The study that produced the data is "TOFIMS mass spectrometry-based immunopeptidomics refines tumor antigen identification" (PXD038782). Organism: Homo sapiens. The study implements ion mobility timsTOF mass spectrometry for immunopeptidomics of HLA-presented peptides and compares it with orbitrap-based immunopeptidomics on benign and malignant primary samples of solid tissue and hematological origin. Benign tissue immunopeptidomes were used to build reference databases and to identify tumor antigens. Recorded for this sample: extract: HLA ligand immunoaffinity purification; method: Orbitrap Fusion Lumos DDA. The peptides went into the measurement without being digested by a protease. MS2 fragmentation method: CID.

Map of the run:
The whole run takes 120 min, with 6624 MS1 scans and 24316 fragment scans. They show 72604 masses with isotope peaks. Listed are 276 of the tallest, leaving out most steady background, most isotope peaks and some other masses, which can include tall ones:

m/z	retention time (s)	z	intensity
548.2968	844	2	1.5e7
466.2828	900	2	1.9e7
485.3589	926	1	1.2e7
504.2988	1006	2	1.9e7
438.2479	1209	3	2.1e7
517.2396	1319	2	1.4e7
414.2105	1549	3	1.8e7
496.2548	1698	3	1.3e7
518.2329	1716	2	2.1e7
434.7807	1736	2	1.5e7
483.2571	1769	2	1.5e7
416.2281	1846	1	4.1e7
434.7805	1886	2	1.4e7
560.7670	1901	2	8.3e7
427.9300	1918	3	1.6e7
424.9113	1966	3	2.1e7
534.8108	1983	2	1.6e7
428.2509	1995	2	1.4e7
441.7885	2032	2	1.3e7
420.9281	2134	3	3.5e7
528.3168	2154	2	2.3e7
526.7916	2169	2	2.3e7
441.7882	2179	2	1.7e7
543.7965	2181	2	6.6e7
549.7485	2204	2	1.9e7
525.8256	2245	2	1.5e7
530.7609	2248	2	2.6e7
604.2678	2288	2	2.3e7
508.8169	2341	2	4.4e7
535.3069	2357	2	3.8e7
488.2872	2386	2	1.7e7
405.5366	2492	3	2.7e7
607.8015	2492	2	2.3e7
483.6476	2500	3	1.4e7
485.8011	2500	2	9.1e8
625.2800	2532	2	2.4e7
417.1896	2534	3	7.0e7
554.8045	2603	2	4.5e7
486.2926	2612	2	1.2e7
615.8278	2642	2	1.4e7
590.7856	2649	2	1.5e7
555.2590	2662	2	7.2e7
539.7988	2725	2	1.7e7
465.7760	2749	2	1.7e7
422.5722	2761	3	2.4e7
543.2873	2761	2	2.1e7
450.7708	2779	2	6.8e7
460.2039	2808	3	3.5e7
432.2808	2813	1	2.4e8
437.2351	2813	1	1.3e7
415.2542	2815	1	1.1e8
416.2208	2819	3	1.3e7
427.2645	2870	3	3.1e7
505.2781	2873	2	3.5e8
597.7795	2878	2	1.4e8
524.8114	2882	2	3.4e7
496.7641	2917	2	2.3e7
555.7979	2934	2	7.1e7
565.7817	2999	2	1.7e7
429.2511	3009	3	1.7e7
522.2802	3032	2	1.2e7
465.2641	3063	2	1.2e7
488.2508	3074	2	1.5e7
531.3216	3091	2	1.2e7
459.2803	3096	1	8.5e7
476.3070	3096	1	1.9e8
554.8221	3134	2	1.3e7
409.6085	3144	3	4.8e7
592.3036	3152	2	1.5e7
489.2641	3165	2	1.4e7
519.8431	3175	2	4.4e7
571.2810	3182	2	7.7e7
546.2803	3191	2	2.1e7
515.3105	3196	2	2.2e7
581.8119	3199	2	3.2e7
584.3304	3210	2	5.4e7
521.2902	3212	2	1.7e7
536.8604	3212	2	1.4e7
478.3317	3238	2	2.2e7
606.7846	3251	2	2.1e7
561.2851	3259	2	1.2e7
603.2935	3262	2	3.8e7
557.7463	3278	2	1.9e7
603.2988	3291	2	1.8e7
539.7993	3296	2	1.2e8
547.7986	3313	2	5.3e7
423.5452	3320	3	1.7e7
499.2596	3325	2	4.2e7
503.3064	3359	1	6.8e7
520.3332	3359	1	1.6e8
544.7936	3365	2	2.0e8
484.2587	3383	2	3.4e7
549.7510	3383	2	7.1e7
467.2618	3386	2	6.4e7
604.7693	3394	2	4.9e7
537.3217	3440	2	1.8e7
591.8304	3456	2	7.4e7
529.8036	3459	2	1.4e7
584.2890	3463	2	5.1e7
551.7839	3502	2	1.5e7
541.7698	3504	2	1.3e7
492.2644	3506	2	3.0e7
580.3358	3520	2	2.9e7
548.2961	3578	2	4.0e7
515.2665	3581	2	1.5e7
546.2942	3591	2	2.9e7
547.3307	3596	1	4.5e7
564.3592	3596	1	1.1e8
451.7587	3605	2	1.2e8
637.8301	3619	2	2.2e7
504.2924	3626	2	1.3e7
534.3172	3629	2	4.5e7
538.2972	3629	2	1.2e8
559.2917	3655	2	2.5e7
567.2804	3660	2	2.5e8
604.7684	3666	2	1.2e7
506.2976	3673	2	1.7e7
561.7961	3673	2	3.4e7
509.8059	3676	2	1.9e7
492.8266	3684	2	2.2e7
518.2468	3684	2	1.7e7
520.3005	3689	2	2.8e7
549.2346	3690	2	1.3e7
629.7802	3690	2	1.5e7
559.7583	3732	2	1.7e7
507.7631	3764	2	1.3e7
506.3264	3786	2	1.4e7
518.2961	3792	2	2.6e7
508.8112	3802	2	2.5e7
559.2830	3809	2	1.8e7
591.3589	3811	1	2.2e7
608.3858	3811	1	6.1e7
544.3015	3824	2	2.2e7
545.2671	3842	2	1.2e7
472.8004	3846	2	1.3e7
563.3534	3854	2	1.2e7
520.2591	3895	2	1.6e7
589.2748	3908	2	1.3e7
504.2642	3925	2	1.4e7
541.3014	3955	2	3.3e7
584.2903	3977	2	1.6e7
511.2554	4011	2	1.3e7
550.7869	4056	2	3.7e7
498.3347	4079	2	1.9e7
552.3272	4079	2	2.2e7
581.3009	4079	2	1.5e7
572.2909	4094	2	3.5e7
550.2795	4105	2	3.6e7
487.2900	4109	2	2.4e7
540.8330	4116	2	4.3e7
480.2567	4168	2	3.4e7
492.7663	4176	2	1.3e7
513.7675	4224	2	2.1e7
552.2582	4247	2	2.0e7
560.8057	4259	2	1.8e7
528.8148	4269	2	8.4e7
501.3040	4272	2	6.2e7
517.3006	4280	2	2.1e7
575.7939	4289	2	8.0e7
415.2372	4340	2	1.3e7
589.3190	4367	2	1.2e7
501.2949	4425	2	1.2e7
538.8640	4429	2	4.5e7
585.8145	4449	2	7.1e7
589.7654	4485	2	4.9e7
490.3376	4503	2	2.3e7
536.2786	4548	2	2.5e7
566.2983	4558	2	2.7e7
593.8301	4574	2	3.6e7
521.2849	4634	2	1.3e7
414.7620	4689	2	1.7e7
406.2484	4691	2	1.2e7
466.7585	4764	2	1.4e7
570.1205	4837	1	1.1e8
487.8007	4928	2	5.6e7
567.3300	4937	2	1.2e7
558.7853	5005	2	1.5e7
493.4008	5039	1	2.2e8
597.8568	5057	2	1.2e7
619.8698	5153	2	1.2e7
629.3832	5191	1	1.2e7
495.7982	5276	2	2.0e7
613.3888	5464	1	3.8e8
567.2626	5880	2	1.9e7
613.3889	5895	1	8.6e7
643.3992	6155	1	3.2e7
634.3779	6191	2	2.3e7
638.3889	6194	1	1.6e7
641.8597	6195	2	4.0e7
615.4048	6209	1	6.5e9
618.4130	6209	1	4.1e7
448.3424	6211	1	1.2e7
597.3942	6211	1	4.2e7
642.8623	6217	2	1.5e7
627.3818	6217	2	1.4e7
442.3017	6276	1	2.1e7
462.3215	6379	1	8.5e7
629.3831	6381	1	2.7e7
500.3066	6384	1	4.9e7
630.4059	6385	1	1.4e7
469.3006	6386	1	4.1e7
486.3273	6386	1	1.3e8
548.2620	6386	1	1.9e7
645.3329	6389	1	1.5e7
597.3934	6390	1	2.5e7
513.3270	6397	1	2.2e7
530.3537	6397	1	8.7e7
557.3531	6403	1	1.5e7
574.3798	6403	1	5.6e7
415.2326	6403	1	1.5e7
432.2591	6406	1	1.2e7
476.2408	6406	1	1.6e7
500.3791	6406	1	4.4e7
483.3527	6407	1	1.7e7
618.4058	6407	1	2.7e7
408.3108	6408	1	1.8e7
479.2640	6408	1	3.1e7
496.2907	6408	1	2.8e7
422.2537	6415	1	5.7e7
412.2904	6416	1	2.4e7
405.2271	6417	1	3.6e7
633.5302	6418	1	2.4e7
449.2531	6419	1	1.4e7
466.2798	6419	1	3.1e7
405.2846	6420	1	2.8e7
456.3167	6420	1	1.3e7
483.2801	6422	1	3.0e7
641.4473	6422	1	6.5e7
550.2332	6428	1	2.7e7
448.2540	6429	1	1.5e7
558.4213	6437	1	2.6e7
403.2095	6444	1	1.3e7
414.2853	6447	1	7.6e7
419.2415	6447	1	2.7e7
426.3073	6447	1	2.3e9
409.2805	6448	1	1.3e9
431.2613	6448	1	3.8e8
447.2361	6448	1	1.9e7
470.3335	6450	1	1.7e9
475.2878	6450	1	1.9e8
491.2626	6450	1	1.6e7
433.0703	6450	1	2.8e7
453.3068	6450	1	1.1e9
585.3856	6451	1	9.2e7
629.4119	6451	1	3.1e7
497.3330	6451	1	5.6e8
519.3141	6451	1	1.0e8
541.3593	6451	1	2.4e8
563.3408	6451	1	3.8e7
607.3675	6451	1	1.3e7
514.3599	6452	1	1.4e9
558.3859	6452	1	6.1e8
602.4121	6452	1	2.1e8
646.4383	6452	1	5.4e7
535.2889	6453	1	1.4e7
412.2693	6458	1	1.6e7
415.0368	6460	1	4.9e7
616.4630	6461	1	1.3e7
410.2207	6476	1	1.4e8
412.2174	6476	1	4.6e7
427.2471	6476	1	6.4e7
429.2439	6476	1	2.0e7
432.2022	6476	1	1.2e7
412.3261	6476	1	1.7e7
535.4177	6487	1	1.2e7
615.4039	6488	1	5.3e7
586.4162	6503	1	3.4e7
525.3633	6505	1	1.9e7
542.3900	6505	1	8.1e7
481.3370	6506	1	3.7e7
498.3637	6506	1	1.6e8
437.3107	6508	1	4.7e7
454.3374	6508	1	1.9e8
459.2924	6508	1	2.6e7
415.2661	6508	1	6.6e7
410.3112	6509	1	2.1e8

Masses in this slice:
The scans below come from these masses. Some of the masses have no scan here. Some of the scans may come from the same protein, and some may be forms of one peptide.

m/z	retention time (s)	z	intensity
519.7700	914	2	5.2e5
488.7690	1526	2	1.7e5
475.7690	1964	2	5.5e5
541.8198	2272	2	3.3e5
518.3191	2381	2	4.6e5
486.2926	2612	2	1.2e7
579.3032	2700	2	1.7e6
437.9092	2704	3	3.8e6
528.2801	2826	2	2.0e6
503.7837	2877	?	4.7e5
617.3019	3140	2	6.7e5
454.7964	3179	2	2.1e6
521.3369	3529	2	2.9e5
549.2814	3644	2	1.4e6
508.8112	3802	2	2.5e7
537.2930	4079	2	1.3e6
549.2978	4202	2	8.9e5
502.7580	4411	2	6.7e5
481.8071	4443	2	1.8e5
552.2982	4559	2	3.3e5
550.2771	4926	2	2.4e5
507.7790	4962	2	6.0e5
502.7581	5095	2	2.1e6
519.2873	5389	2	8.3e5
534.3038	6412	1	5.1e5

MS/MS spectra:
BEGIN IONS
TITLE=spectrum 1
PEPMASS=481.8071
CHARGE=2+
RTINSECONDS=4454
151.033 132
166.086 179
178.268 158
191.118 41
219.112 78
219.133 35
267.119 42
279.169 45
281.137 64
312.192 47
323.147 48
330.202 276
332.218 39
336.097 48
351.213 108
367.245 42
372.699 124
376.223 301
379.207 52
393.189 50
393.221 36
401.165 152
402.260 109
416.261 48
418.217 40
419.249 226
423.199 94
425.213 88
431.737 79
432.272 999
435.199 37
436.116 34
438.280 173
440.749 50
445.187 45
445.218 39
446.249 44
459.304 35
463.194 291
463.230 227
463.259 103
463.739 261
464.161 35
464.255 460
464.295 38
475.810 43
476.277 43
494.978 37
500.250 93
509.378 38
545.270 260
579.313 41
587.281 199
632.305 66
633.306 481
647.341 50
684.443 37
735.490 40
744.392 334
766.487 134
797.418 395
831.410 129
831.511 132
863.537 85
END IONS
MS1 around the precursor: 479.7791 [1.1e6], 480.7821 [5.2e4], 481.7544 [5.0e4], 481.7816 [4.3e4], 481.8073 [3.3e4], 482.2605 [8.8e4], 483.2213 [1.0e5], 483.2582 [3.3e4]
Marked peaks: 432.272: y7++; 766.487: y6; 831.511: b7; 863.537: y7; 416.261: b7++; 279.169: y2; 684.443: b6
Peptide: VPLKVFFI
Estimated confidence: 95%
Source protein: Transmembrane protein 41B (TMEM41B, Q5BJD5)
Apparently also in the isolation window: NYPGLSISL (2+), giving 219.133: y2; 332.218: y3; 419.249: y4; 545.270: b5; 632.305: b6

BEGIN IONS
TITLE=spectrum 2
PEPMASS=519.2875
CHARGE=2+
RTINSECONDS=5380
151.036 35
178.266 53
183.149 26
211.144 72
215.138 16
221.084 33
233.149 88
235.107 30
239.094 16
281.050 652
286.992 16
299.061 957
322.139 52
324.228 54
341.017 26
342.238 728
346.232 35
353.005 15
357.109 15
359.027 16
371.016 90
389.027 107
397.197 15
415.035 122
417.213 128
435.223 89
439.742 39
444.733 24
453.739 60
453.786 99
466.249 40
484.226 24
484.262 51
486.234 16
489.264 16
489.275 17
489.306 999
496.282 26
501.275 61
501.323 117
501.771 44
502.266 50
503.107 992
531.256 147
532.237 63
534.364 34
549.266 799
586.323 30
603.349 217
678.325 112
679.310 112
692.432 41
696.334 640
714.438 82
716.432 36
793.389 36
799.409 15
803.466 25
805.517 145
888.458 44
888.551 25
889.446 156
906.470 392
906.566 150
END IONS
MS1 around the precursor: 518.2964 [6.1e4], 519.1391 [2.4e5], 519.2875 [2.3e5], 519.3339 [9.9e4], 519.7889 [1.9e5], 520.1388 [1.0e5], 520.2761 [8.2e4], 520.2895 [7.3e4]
Marked peaks: 489.306: y4; 549.266: b5; 342.238: y3; 696.334: b6; 906.470: b8; 603.349: y5; 889.446: b8-NH3; 531.256: b5-H2O; 417.213: b4-H2O; 679.310: b6-NH3; 678.325: b6-H2O; 435.223: b4; 211.144: int(PL); 532.237: b5-NH3; 324.228: y3-H2O; 322.139: b3; 888.458: b8-H2O; 793.389: b7; 716.432: y6; 235.107: b2; 586.323: y5-NH3; 183.149: int(PL-CO); 803.466: y7
Peptide: AYSLNFPLL
Estimated confidence: 99%
Source protein: Alpha-mannosidase 2C1 (MAN2C1, Q9NTJ4)

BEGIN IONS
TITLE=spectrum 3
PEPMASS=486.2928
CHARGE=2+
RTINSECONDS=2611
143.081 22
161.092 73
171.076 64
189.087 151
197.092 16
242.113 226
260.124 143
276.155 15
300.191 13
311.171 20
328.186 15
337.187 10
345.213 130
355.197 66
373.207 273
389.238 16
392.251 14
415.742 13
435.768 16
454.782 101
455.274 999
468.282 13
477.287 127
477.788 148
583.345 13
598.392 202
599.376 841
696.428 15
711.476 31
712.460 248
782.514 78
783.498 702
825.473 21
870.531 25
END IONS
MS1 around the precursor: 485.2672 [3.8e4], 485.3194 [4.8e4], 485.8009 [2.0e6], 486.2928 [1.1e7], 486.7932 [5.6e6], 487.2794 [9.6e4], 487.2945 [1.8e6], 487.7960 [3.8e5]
Marked peaks: 599.376: y5; 783.498: y7; 373.207: b4; 712.460: y6; 242.113: b3-H2O; 189.087: b2; 477.788: parent-H2O++ M+1; 260.124: b3; 345.213: a4; 477.287: parent-H2O++; 161.092: a2; 355.197: b4-H2O; 171.076: b2-H2O; 870.531: y8; 825.473: b8; 389.238: y3; 435.768: y8++; 276.155: y2; 696.428: b7; 392.251: y7++; 583.345: b6; 300.191: y5++
Peptide: TSAIPLLEK
Estimated confidence: 70%

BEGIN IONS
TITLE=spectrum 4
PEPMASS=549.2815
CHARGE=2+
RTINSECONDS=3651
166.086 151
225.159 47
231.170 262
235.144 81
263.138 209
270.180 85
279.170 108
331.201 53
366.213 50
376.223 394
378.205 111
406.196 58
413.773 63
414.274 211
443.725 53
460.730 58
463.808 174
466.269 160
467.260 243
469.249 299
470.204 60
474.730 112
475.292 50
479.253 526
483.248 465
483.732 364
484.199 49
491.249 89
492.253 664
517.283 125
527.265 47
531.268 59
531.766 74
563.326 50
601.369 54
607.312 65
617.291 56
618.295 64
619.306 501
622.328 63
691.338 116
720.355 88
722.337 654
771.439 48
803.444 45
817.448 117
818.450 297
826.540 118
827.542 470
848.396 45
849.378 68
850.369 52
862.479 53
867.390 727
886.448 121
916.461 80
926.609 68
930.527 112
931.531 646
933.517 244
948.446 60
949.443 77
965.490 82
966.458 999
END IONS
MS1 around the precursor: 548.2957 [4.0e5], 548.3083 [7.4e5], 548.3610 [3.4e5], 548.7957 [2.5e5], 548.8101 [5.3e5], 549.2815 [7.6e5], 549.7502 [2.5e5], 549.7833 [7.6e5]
Marked peaks: 966.458: b8; 867.390: b7; 722.337: y6; 479.253: y4; 619.306: b5; 376.223: b3; 231.170: y2; 263.138: b2; 517.283: parent-CH4SO++; 378.205: y3; 491.249: b4; 720.355: b6; 235.144: a2; 849.378: b7-H2O; 607.312: y5; 948.446: b8-H2O; 850.369: b7-NH3
Peptide: VYIDQTM(ox)VL
Estimated confidence: 99%
Source protein: Sterol regulatory element-binding protein cleavage-activating protein (SCAP, Q12770)

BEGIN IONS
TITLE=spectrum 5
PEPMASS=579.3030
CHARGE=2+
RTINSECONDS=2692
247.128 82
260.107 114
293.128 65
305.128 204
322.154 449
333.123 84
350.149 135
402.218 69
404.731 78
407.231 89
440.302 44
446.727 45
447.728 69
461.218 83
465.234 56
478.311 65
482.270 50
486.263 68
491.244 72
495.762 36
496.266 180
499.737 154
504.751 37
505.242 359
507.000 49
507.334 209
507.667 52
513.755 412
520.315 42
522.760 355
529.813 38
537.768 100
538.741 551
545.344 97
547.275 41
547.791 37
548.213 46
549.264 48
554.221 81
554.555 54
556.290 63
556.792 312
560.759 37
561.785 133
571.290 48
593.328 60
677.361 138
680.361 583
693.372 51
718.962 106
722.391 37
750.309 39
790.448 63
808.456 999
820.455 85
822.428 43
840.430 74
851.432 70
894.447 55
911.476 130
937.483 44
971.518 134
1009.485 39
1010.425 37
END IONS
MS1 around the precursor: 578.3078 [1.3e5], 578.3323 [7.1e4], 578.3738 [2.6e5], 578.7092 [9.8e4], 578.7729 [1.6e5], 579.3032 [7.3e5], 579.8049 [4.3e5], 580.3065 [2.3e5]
Marked peaks: 808.456: y7; 680.361: y6; 322.154: a2; 513.755: b8++; 505.242: b8-NH3++; 350.149: b2; 971.518: y8; 911.476: b7; 461.218: b3-NH3; 247.128: y2; 404.731: y7++; 447.728: b7-NH3++; 486.263: y8++; 790.448: y7-H2O; 593.328: y5; 465.234: y4; 894.447: b7-NH3; 693.372: b5; 822.428: b6-H2O; 1009.485: b8-NH3; 504.751: b8-H2O++
Peptide: WYKSKFADL
Estimated confidence: 99%
Source protein: Vimentin (VIM, P08670)

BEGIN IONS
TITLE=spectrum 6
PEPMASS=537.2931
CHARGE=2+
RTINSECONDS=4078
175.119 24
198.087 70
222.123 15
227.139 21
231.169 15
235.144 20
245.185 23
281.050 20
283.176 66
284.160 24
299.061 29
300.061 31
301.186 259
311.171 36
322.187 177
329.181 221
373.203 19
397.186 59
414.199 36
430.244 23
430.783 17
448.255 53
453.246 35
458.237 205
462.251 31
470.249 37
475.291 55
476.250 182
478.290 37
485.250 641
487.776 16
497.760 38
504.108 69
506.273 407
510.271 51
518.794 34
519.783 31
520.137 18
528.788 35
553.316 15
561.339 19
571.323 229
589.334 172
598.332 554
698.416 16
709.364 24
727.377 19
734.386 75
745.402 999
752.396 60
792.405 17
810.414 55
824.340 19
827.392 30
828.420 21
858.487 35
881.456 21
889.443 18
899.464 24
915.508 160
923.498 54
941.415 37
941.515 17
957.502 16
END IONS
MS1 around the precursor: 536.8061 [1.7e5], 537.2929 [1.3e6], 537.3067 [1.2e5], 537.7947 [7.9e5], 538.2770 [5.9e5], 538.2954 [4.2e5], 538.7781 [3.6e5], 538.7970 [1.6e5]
Marked peaks: 745.402: y5; 485.250: y3; 598.332: y4; 301.186: a4; 571.323: b6-H2O; 329.181: b4; 458.237: b5-H2O; 476.250: b5; 322.187: y2; 589.334: b6; 915.508: y7; 734.386: b7-H2O; 198.087: b3-H2O; 752.396: b7; 448.255: a5; 311.171: b4-H2O; 858.487: y6; 899.464: b8; 175.119: y1; 881.456: b8-H2O; 373.203: y5++; 561.339: a6
Peptide: GTGLFIYFR
Estimated confidence: 99%
Source protein: HLA class II histocompatibility antigen, DR beta 4 chain (HLA-DRB4, P13762)

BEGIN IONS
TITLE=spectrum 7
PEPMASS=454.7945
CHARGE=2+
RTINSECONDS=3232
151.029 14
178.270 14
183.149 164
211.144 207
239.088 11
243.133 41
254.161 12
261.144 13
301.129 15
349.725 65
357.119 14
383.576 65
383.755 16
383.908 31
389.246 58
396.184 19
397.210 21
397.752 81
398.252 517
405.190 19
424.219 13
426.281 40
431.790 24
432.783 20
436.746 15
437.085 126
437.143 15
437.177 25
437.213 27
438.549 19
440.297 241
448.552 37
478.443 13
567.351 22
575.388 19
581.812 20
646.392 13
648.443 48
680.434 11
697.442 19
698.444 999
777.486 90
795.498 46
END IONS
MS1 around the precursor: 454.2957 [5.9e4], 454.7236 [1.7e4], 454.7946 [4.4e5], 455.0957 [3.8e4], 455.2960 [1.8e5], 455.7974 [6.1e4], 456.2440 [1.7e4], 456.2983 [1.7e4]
Marked peaks: 698.444: y6; 398.252: y7++; 211.144: b2; 183.149: a2; 777.486: b7; 349.725: y6++; 389.246: b7++; 648.443: b6; 795.498: y7; 243.133: y2-H2O; 567.351: y5-H2O; 261.144: y2; 680.434: y6-H2O
Peptide: LPIKPVEI
Estimated confidence: 45%
Other possibilities: LPPKVLEL (30%)
Different peptides fit this precursor.

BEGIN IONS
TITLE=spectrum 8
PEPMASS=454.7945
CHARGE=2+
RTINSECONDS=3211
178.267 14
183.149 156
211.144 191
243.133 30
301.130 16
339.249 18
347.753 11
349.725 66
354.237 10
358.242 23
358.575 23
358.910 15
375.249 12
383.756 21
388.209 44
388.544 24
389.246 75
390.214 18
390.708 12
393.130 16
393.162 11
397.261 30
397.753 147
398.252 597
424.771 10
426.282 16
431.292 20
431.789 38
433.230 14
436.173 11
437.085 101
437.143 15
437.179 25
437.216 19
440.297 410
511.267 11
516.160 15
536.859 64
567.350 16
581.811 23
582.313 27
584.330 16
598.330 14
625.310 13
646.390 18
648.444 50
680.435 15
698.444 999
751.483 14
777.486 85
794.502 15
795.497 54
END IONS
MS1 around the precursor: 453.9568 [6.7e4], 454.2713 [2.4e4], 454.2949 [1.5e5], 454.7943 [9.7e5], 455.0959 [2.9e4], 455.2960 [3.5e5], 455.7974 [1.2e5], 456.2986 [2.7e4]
Marked peaks: 698.444: y6; 398.252: y7++; 211.144: b2; 183.149: a2; 777.486: b7; 389.246: b7++; 349.725: y6++; 795.497: y7; 648.444: b6; 243.133: y2-H2O; 567.350: y5-H2O; 680.435: y6-H2O
Peptide: LPIKPVEI
Estimated confidence: 70%
Other possibilities: LPPKVLEL (10%)
Different peptides fit this precursor.

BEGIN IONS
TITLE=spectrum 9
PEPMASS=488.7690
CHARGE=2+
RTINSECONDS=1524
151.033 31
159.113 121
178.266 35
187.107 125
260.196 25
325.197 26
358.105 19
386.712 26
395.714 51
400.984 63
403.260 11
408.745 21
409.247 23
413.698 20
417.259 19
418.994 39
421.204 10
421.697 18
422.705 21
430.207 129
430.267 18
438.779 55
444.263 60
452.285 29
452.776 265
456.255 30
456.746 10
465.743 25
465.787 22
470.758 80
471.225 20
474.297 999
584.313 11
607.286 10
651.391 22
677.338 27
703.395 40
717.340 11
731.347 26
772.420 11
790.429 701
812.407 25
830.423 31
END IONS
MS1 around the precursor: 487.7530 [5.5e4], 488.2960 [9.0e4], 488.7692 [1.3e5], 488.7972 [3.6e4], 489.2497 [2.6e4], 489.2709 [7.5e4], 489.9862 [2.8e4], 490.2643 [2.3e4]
Marked peaks: 790.429: y7; 187.107: b2; 159.113: a2; 395.714: y7++; 703.395: y6; 830.423: b8; 386.712: y7-H2O++; 812.407: b8-H2O; 260.196: y2; 772.420: y7-H2O; 717.340: b7
Peptide: SVSSEQVLK
Estimated confidence: 95%
Source protein: Carbonic anhydrase 2 (CA2, P00918)

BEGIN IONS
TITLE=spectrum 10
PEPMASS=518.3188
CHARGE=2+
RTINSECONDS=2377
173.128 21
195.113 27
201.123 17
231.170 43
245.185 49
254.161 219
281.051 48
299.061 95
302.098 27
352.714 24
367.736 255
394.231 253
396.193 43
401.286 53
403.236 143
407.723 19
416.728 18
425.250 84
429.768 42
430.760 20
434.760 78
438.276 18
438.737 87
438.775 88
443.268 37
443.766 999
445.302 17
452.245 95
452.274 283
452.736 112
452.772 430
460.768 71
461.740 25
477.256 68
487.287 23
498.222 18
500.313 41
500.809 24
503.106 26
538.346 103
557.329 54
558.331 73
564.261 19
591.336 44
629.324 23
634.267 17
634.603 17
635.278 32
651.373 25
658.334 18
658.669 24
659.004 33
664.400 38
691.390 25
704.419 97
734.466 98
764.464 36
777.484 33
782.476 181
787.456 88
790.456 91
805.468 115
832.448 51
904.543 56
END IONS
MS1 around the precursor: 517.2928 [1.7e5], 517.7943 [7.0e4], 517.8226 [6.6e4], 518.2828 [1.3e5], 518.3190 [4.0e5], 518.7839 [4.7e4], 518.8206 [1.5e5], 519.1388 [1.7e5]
Marked peaks: 443.766: b8-H2O++; 452.772: b8++; 394.231: b7-H2O++; 254.161: b2; 782.476: y7; 403.236: b7++; 805.468: b7; 704.419: b6; 787.456: b7-H2O; 904.543: b8; 591.336: b5; 231.170: y2; 764.464: y7-H2O; 352.714: b6++; 173.128: int(TV-CO); 201.123: int(TV); 445.302: y4
Peptide: RPHTVLTVI
Estimated confidence: 95%
Source protein: Transducin beta-like protein 3 (TBL3, Q12788)

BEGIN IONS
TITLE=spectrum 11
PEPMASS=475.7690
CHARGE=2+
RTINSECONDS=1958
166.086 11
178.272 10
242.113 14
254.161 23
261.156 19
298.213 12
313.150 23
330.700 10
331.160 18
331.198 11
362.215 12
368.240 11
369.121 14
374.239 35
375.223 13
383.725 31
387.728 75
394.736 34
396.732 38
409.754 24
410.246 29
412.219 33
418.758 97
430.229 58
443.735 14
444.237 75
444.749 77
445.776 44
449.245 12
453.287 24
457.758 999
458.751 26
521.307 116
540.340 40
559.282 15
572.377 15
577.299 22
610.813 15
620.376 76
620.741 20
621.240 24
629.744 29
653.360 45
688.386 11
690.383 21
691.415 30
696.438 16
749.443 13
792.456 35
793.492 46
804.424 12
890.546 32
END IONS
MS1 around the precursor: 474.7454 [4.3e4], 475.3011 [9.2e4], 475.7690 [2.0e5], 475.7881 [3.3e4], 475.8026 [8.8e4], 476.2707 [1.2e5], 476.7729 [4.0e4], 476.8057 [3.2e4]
Marked peaks: 521.307: y4; 620.376: y5; 387.728: y7-H2O++; 430.229: b5; 396.732: y7++; 374.239: y3; 792.456: y7; 412.219: b5-H2O; 691.415: y6; 313.150: b4-H2O; 577.299: b6; 690.383: b7; 261.156: y2; 331.160: b4; 559.282: b6-H2O; 242.113: b3-H2O; 804.424: b8
Peptide: GTTAVFINK
Estimated confidence: 99%
Source protein: Histone-lysine N-methyltransferase ASH1L (ASH1L, Q9NR48)

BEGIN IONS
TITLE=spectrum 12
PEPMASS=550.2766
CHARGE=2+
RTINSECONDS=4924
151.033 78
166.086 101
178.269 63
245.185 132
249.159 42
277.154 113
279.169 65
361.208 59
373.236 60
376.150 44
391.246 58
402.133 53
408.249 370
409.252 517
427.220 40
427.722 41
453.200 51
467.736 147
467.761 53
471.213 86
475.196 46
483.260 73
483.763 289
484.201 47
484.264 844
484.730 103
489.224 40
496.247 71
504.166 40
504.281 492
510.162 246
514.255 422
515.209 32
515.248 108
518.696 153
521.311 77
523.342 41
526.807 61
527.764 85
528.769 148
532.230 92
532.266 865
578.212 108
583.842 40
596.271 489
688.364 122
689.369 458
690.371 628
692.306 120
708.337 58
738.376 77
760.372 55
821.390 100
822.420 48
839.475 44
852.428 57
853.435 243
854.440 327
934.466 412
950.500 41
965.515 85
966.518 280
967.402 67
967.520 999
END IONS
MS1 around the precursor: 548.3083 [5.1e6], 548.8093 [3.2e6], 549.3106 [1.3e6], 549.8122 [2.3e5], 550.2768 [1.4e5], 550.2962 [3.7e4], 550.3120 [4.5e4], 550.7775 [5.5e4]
Marked peaks: 504.281: y4; 596.271: b5; 934.466: b8; 277.154: b2; 166.086: y1; 279.169: y2; 249.159: a2
Peptide: IYFGDPQIF
Estimated confidence: 99%
Source protein: Glutathione hydrolase 7 (GGT7, Q9UJ14)

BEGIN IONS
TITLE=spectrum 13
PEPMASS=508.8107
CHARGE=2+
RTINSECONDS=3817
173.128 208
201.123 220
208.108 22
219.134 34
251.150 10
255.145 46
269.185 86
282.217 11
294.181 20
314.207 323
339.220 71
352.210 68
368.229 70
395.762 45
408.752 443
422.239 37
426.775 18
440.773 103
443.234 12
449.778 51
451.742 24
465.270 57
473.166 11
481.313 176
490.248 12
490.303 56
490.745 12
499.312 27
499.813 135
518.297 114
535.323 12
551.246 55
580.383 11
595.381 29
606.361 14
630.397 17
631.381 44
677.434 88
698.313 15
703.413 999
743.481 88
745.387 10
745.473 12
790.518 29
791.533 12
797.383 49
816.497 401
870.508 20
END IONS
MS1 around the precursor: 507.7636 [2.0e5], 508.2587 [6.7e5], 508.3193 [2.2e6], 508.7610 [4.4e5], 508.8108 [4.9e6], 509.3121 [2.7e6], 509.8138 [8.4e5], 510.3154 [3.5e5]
Marked peaks: 703.413: y6; 408.752: y7++; 816.497: y7; 314.207: b3; 201.123: b2; 173.128: a2; 518.297: y4-NH3; 352.210: y6++; 422.239: y3; 595.381: b6; 870.508: b8; 606.361: y5; 535.323: y4
Peptide: SILPAIFQK
Estimated confidence: 98%
Source protein: Transmembrane protein 41B (TMEM41B, Q5BJD5)

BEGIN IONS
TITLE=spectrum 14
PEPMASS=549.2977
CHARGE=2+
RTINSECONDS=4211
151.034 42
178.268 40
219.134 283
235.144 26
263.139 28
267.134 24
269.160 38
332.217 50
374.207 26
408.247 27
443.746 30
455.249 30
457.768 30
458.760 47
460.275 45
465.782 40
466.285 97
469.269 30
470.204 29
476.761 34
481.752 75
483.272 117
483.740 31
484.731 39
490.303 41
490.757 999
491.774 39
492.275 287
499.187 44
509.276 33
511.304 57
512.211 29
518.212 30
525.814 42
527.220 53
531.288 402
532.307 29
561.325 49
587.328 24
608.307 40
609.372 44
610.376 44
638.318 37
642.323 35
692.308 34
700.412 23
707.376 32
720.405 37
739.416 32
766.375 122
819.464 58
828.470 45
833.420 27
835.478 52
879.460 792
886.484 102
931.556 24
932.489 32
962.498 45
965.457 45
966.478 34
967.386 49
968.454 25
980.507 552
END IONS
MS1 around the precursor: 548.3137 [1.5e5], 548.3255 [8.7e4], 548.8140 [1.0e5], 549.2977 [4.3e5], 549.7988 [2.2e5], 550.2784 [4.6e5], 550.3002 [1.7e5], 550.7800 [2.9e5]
Marked peaks: 879.460: b7; 980.507: b8; 219.134: y2; 766.375: b6; 819.464: y7-H2O; 332.217: y3; 561.325: y5; 460.275: y4; 962.498: b8-H2O; 638.318: b5; 374.207: b3
Peptide: YPLYTQITV
Estimated confidence: 99%
Source protein: Beta-1,4-galactosyltransferase 1 (B4GALT1, P15291)

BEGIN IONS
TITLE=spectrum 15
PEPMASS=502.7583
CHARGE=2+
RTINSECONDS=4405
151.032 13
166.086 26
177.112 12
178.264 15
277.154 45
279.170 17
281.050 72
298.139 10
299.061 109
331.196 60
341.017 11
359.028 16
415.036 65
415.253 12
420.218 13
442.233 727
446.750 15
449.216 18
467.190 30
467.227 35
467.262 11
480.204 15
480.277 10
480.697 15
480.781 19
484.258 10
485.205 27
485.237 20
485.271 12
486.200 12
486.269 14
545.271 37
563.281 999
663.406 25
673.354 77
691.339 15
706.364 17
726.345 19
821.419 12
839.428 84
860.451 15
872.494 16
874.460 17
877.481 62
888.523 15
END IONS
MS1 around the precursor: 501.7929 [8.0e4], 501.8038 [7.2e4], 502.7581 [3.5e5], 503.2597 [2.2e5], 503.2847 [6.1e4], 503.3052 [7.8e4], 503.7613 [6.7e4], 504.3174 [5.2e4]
Marked peaks: 563.281: b6; 442.233: y3; 839.428: b8; 277.154: int(YL); 545.271: b6-H2O; 166.086: y1; 726.345: b7; 279.170: y2; 821.419: b8-H2O
Peptide: VYSGGVYLF
Estimated confidence: 90%
Source protein: Transmembrane protein 161A (TMEM161A, Q9NX61)

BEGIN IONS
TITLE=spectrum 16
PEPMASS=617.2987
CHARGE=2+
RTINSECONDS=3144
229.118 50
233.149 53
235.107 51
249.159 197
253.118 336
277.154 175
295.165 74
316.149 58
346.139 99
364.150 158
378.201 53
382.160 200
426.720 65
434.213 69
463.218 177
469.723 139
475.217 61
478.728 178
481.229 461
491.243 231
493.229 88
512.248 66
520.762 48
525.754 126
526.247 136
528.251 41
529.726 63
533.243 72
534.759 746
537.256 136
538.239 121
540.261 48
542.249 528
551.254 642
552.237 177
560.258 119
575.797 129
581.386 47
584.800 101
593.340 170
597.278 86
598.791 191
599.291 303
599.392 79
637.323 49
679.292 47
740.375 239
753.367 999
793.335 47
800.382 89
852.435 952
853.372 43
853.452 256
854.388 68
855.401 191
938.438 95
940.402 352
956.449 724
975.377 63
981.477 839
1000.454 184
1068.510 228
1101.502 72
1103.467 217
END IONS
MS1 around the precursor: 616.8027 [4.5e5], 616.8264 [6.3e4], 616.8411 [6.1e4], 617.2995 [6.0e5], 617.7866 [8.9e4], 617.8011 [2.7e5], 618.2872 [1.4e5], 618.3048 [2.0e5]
Marked peaks: 753.367: b6; 852.435: b7; 981.477: b8; 534.759: b9++; 481.229: y4; 253.118: y2; 491.243: b8++; 1068.510: b9; 382.160: y3; 463.218: y4-H2O; 364.150: y3-H2O; 526.247: b9-NH3++; 525.754: b9-H2O++; 800.382: y7; 597.278: b4; 434.213: b3; 426.720: b7++; 316.149: int(VES); 235.107: y2-H2O; 229.118: int(VE); 637.323: y6
Peptide: RYNYGVVESF
Estimated confidence: 99%
Source protein: HLA class II histocompatibility antigen, DR beta 4 chain (HLA-DRB4, P13762)
Apparently also in the isolation window: IYTDM(ox)GRFTI (2+), giving 233.149: y2; 277.154: b2; 378.201: b3; 493.229: b4; 593.340: y5; 740.375: y6; 855.401: y7; 956.449: y8; 1000.454: b8; 1101.502: b9

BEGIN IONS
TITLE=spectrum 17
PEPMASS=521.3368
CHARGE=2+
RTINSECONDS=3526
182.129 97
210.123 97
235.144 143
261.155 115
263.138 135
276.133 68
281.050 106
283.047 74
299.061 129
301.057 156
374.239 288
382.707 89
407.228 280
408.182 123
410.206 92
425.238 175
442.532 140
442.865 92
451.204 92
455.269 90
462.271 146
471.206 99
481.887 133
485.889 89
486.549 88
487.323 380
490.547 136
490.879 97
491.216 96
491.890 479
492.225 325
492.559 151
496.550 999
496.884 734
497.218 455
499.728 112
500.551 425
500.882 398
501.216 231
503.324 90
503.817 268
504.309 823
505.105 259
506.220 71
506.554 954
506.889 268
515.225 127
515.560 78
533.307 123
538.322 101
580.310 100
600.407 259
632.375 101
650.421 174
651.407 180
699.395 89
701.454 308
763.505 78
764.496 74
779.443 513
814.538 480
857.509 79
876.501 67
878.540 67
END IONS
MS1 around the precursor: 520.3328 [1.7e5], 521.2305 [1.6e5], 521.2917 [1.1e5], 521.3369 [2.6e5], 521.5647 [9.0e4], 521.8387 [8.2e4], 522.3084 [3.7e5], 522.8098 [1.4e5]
Marked peaks: 814.538: y7; 487.323: y4; 701.454: y6; 374.239: y3; 600.407: y5; 651.407: b6-NH3; 425.238: b4-NH3; 650.421: b6-H2O; 261.155: y2; 538.322: b5-NH3; 210.123: b2-H2O; 763.505: b7-H2O; 764.496: b7-NH3; 878.540: b8-NH3
Peptide: QVLTLLLNK
Estimated confidence: 99%
Source protein: Ras association domain-containing protein 4 (RASSF4, Q9H2L5)

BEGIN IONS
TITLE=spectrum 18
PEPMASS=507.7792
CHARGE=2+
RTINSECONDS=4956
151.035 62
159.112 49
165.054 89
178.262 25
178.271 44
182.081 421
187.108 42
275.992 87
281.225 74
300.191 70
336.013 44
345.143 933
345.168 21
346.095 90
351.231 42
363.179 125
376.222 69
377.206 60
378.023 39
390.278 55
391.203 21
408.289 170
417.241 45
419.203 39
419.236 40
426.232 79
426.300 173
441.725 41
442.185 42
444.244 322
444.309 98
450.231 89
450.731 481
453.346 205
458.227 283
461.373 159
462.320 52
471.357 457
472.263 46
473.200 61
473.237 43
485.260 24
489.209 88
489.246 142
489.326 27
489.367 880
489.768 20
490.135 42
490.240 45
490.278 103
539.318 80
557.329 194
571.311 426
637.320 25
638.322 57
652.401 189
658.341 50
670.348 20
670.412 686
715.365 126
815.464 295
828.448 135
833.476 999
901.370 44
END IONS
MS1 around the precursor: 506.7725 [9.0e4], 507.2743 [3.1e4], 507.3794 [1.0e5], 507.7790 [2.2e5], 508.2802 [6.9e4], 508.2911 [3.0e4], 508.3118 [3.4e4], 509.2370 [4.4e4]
Marked peaks: 833.476: b8; 345.143: y2; 670.412: b7; 571.311: y4; 182.081: y1; 444.244: b5; 815.464: b8-H2O; 458.227: y3; 557.329: b6; 652.401: b7-H2O; 828.448: y7; 715.365: y6; 539.318: b6-H2O; 426.232: b5-H2O; 300.191: b3; 658.341: y5; 159.112: a2; 187.108: b2
Peptide: SVLGSLLYY
Estimated confidence: 99%
Source protein: Small integral membrane protein 26 (SMIM26, A0A096LP01)

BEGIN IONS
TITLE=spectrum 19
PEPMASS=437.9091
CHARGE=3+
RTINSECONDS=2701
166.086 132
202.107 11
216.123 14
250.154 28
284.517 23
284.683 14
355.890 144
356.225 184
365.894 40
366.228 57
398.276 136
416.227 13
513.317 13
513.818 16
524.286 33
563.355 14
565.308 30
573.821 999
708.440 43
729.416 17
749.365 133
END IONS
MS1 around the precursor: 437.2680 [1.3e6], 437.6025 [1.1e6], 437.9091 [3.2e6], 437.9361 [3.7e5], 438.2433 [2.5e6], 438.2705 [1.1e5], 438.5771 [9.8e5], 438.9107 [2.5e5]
Marked peaks: 573.821: b10++; 398.276: int(VKVA); 749.365: b6; 166.086: y1; 524.286: b9++; 565.308: b10-NH3++; 563.355: y5
Peptide: KYM(ox)PNVKVAVF
Estimated confidence: 90%
Source protein: Spliceosome RNA helicase DDX39B (DDX39B, Q13838)

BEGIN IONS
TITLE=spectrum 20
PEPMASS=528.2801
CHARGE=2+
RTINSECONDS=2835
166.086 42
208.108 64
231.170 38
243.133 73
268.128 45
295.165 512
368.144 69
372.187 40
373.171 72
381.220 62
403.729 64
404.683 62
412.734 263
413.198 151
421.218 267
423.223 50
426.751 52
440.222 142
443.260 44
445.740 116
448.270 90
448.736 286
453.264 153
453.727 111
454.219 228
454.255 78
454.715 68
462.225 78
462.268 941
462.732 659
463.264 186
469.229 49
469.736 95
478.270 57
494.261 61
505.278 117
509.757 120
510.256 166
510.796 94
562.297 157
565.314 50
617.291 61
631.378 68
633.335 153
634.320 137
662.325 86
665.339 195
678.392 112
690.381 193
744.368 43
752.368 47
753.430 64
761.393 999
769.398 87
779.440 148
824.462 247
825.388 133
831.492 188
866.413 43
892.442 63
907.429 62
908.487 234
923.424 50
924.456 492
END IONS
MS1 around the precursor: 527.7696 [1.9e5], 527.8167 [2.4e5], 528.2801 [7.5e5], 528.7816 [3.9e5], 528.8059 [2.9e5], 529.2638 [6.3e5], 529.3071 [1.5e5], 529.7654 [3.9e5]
Marked peaks: 761.393: b7; 462.732: b8++; 295.165: y2; 924.456: b8; 454.219: b8-NH3++; 562.297: b5; 633.335: b6; 453.727: b8-H2O++; 469.736: y8-H2O++; 662.325: int(PHEVAQ); 907.429: b8-NH3; 494.261: y4; 423.223: y3; 744.368: b7-NH3
Peptide: VPHEVAQYI
Estimated confidence: 99%
Source protein: Ras association domain-containing protein 4 (RASSF4, Q9H2L5)

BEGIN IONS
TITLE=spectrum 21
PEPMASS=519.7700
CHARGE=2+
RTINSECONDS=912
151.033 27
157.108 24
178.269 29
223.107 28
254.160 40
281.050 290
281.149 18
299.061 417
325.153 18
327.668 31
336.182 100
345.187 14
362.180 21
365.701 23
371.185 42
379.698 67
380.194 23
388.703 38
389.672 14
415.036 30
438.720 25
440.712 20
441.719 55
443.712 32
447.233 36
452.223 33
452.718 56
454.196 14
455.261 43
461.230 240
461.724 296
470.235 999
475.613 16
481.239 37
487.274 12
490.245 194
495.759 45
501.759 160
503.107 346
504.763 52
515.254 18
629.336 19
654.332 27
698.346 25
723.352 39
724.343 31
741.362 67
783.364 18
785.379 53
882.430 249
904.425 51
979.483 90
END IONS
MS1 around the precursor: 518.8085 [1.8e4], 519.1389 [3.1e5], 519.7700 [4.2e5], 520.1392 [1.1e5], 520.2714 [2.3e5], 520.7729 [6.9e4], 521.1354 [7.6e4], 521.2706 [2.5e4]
Marked peaks: 882.430: y8; 461.230: b8++; 336.182: b6++; 379.698: b7++; 741.362: b7-NH3; 452.718: b8-NH3++; 441.719: y8++; 785.379: y7; 904.425: b8-NH3; 371.185: b7-NH3++; 254.160: b2; 452.223: b8-H2O++; 327.668: b6-NH3++; 654.332: b6-NH3; 698.346: y6; 515.254: b5; 281.149: y2
Peptide: RPSSSRSYV
Estimated confidence: 99%
Source protein: Vimentin (VIM, P08670)

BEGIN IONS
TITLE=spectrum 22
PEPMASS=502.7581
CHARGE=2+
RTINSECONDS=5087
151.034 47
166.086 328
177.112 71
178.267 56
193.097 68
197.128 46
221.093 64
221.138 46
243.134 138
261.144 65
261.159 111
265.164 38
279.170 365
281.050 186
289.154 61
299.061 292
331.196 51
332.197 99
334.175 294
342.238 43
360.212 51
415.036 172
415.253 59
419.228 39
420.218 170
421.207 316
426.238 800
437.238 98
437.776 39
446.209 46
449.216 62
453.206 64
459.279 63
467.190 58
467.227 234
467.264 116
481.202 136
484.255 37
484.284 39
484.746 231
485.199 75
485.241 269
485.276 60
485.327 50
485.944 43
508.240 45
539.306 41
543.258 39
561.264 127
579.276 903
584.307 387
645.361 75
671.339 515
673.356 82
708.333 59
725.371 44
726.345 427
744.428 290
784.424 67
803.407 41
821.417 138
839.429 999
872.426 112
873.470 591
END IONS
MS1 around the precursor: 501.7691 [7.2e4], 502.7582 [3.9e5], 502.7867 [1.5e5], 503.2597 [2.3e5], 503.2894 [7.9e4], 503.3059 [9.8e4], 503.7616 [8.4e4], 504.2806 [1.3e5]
Marked peaks: 839.429: b8; 579.276: b6; 426.238: y3; 671.339: y6; 726.345: b7; 584.307: y5; 279.170: y2; 166.086: y1; 421.207: b4; 334.175: b3; 821.417: b8-H2O; 561.264: b6-H2O; 261.159: y2-H2O; 332.197: int(AFL); 193.097: a2; 784.424: y7; 221.093: b2; 708.333: b7-H2O; 508.240: b5; 419.228: int(SAFL)
Peptide: GYISSAFLF
Estimated confidence: 99%
Source protein: Amine oxidase [copper-containing] 3 (AOC3, Q16853)

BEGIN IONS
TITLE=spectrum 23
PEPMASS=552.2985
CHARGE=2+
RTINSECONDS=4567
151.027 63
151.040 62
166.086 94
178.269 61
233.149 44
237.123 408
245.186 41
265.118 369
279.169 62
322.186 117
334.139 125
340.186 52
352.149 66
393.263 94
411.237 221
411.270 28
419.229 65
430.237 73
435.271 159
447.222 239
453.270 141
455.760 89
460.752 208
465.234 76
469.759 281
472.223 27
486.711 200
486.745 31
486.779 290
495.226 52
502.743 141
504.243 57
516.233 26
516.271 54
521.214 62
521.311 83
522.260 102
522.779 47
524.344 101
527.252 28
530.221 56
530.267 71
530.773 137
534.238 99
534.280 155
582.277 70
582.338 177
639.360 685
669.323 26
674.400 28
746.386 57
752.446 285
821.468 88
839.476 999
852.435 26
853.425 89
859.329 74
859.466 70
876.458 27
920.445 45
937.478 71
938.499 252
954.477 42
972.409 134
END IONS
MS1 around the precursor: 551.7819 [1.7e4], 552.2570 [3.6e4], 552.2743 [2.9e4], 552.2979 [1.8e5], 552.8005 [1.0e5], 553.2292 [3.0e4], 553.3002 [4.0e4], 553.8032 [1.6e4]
Marked peaks: 839.476: y7; 639.360: y5; 237.123: a2; 265.118: b2; 752.446: y6; 469.759: b8++; 938.499: b8; 447.222: b4-H2O; 411.237: y7-H2O++; 460.752: b8-H2O++; 582.338: y4; 435.271: y3; 334.139: b3-H2O; 322.186: y2; 522.260: b5; 166.086: y1; 821.468: y7-H2O; 465.234: b4; 352.149: b3; 504.243: b5-H2O; 669.323: b6
Peptide: TYSIGFLRF
Estimated confidence: 99%
Source protein: Transmembrane protein 184A (TMEM184A, Q6ZMB5) (or a close relative)

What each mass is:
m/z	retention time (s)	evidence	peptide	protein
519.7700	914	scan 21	RPSSSRSYV	VIM
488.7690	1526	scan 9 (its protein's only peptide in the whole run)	SVSSEQVLK	CA2 (rests on one peptide)
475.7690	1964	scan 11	GTTAVFINK	ASH1L
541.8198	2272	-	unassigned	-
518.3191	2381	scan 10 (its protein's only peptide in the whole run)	RPHTVLTVI	TBL3 (rests on one peptide)
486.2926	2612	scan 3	TSAIPLLEK (uncertain)	-
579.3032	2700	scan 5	WYKSKFADL	VIM
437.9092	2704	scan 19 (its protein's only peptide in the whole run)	KYM(ox)PNVKVAVF	DDX39B (rests on one peptide)
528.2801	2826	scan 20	VPHEVAQYI	RASSF4
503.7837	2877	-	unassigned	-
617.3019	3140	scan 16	RYNYGVVESF	HLA-DRB4
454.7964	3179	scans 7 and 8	LPIKPVEI (uncertain)	-
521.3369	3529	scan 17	QVLTLLLNK	RASSF4
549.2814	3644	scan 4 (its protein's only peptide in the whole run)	VYIDQTM(ox)VL	SCAP (rests on one peptide)
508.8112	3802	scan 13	SILPAIFQK	TMEM41B
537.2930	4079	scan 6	GTGLFIYFR	HLA-DRB4
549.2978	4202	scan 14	YPLYTQITV	B4GALT1
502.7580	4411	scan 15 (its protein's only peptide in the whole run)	VYSGGVYLF	TMEM161A (rests on one peptide)
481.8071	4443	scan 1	VPLKVFFI	TMEM41B
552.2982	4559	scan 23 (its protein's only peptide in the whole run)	TYSIGFLRF	TMEM184A (or a close relative) (rests on one peptide)
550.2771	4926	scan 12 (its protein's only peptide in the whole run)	IYFGDPQIF	GGT7 (rests on one peptide)
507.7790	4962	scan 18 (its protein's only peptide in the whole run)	SVLGSLLYY	SMIM26 (rests on one peptide)
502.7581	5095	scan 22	GYISSAFLF	AOC3
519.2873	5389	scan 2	AYSLNFPLL	MAN2C1
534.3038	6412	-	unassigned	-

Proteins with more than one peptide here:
- Scans 1 and 13: 2 peptides of Transmembrane protein 41B (TMEM41B, Q5BJD5). These scans cover residues 224-231 and 276-284 of its 291 residues.
- Scans 5 and 21: 2 peptides of Vimentin (VIM, P08670). These scans cover residues 23-31 and 290-298 of its 466 residues.
- Scans 6 and 16: 2 peptides of HLA class II histocompatibility antigen, DR beta 4 chain (HLA-DRB4, P13762). These scans cover residues 109-118 and 243-251 of its 266 residues.
- Scans 17 and 20: 2 peptides of Ras association domain-containing protein 4 (RASSF4, Q9H2L5). These scans cover residues 201-209 and 266-274 of its 321 residues.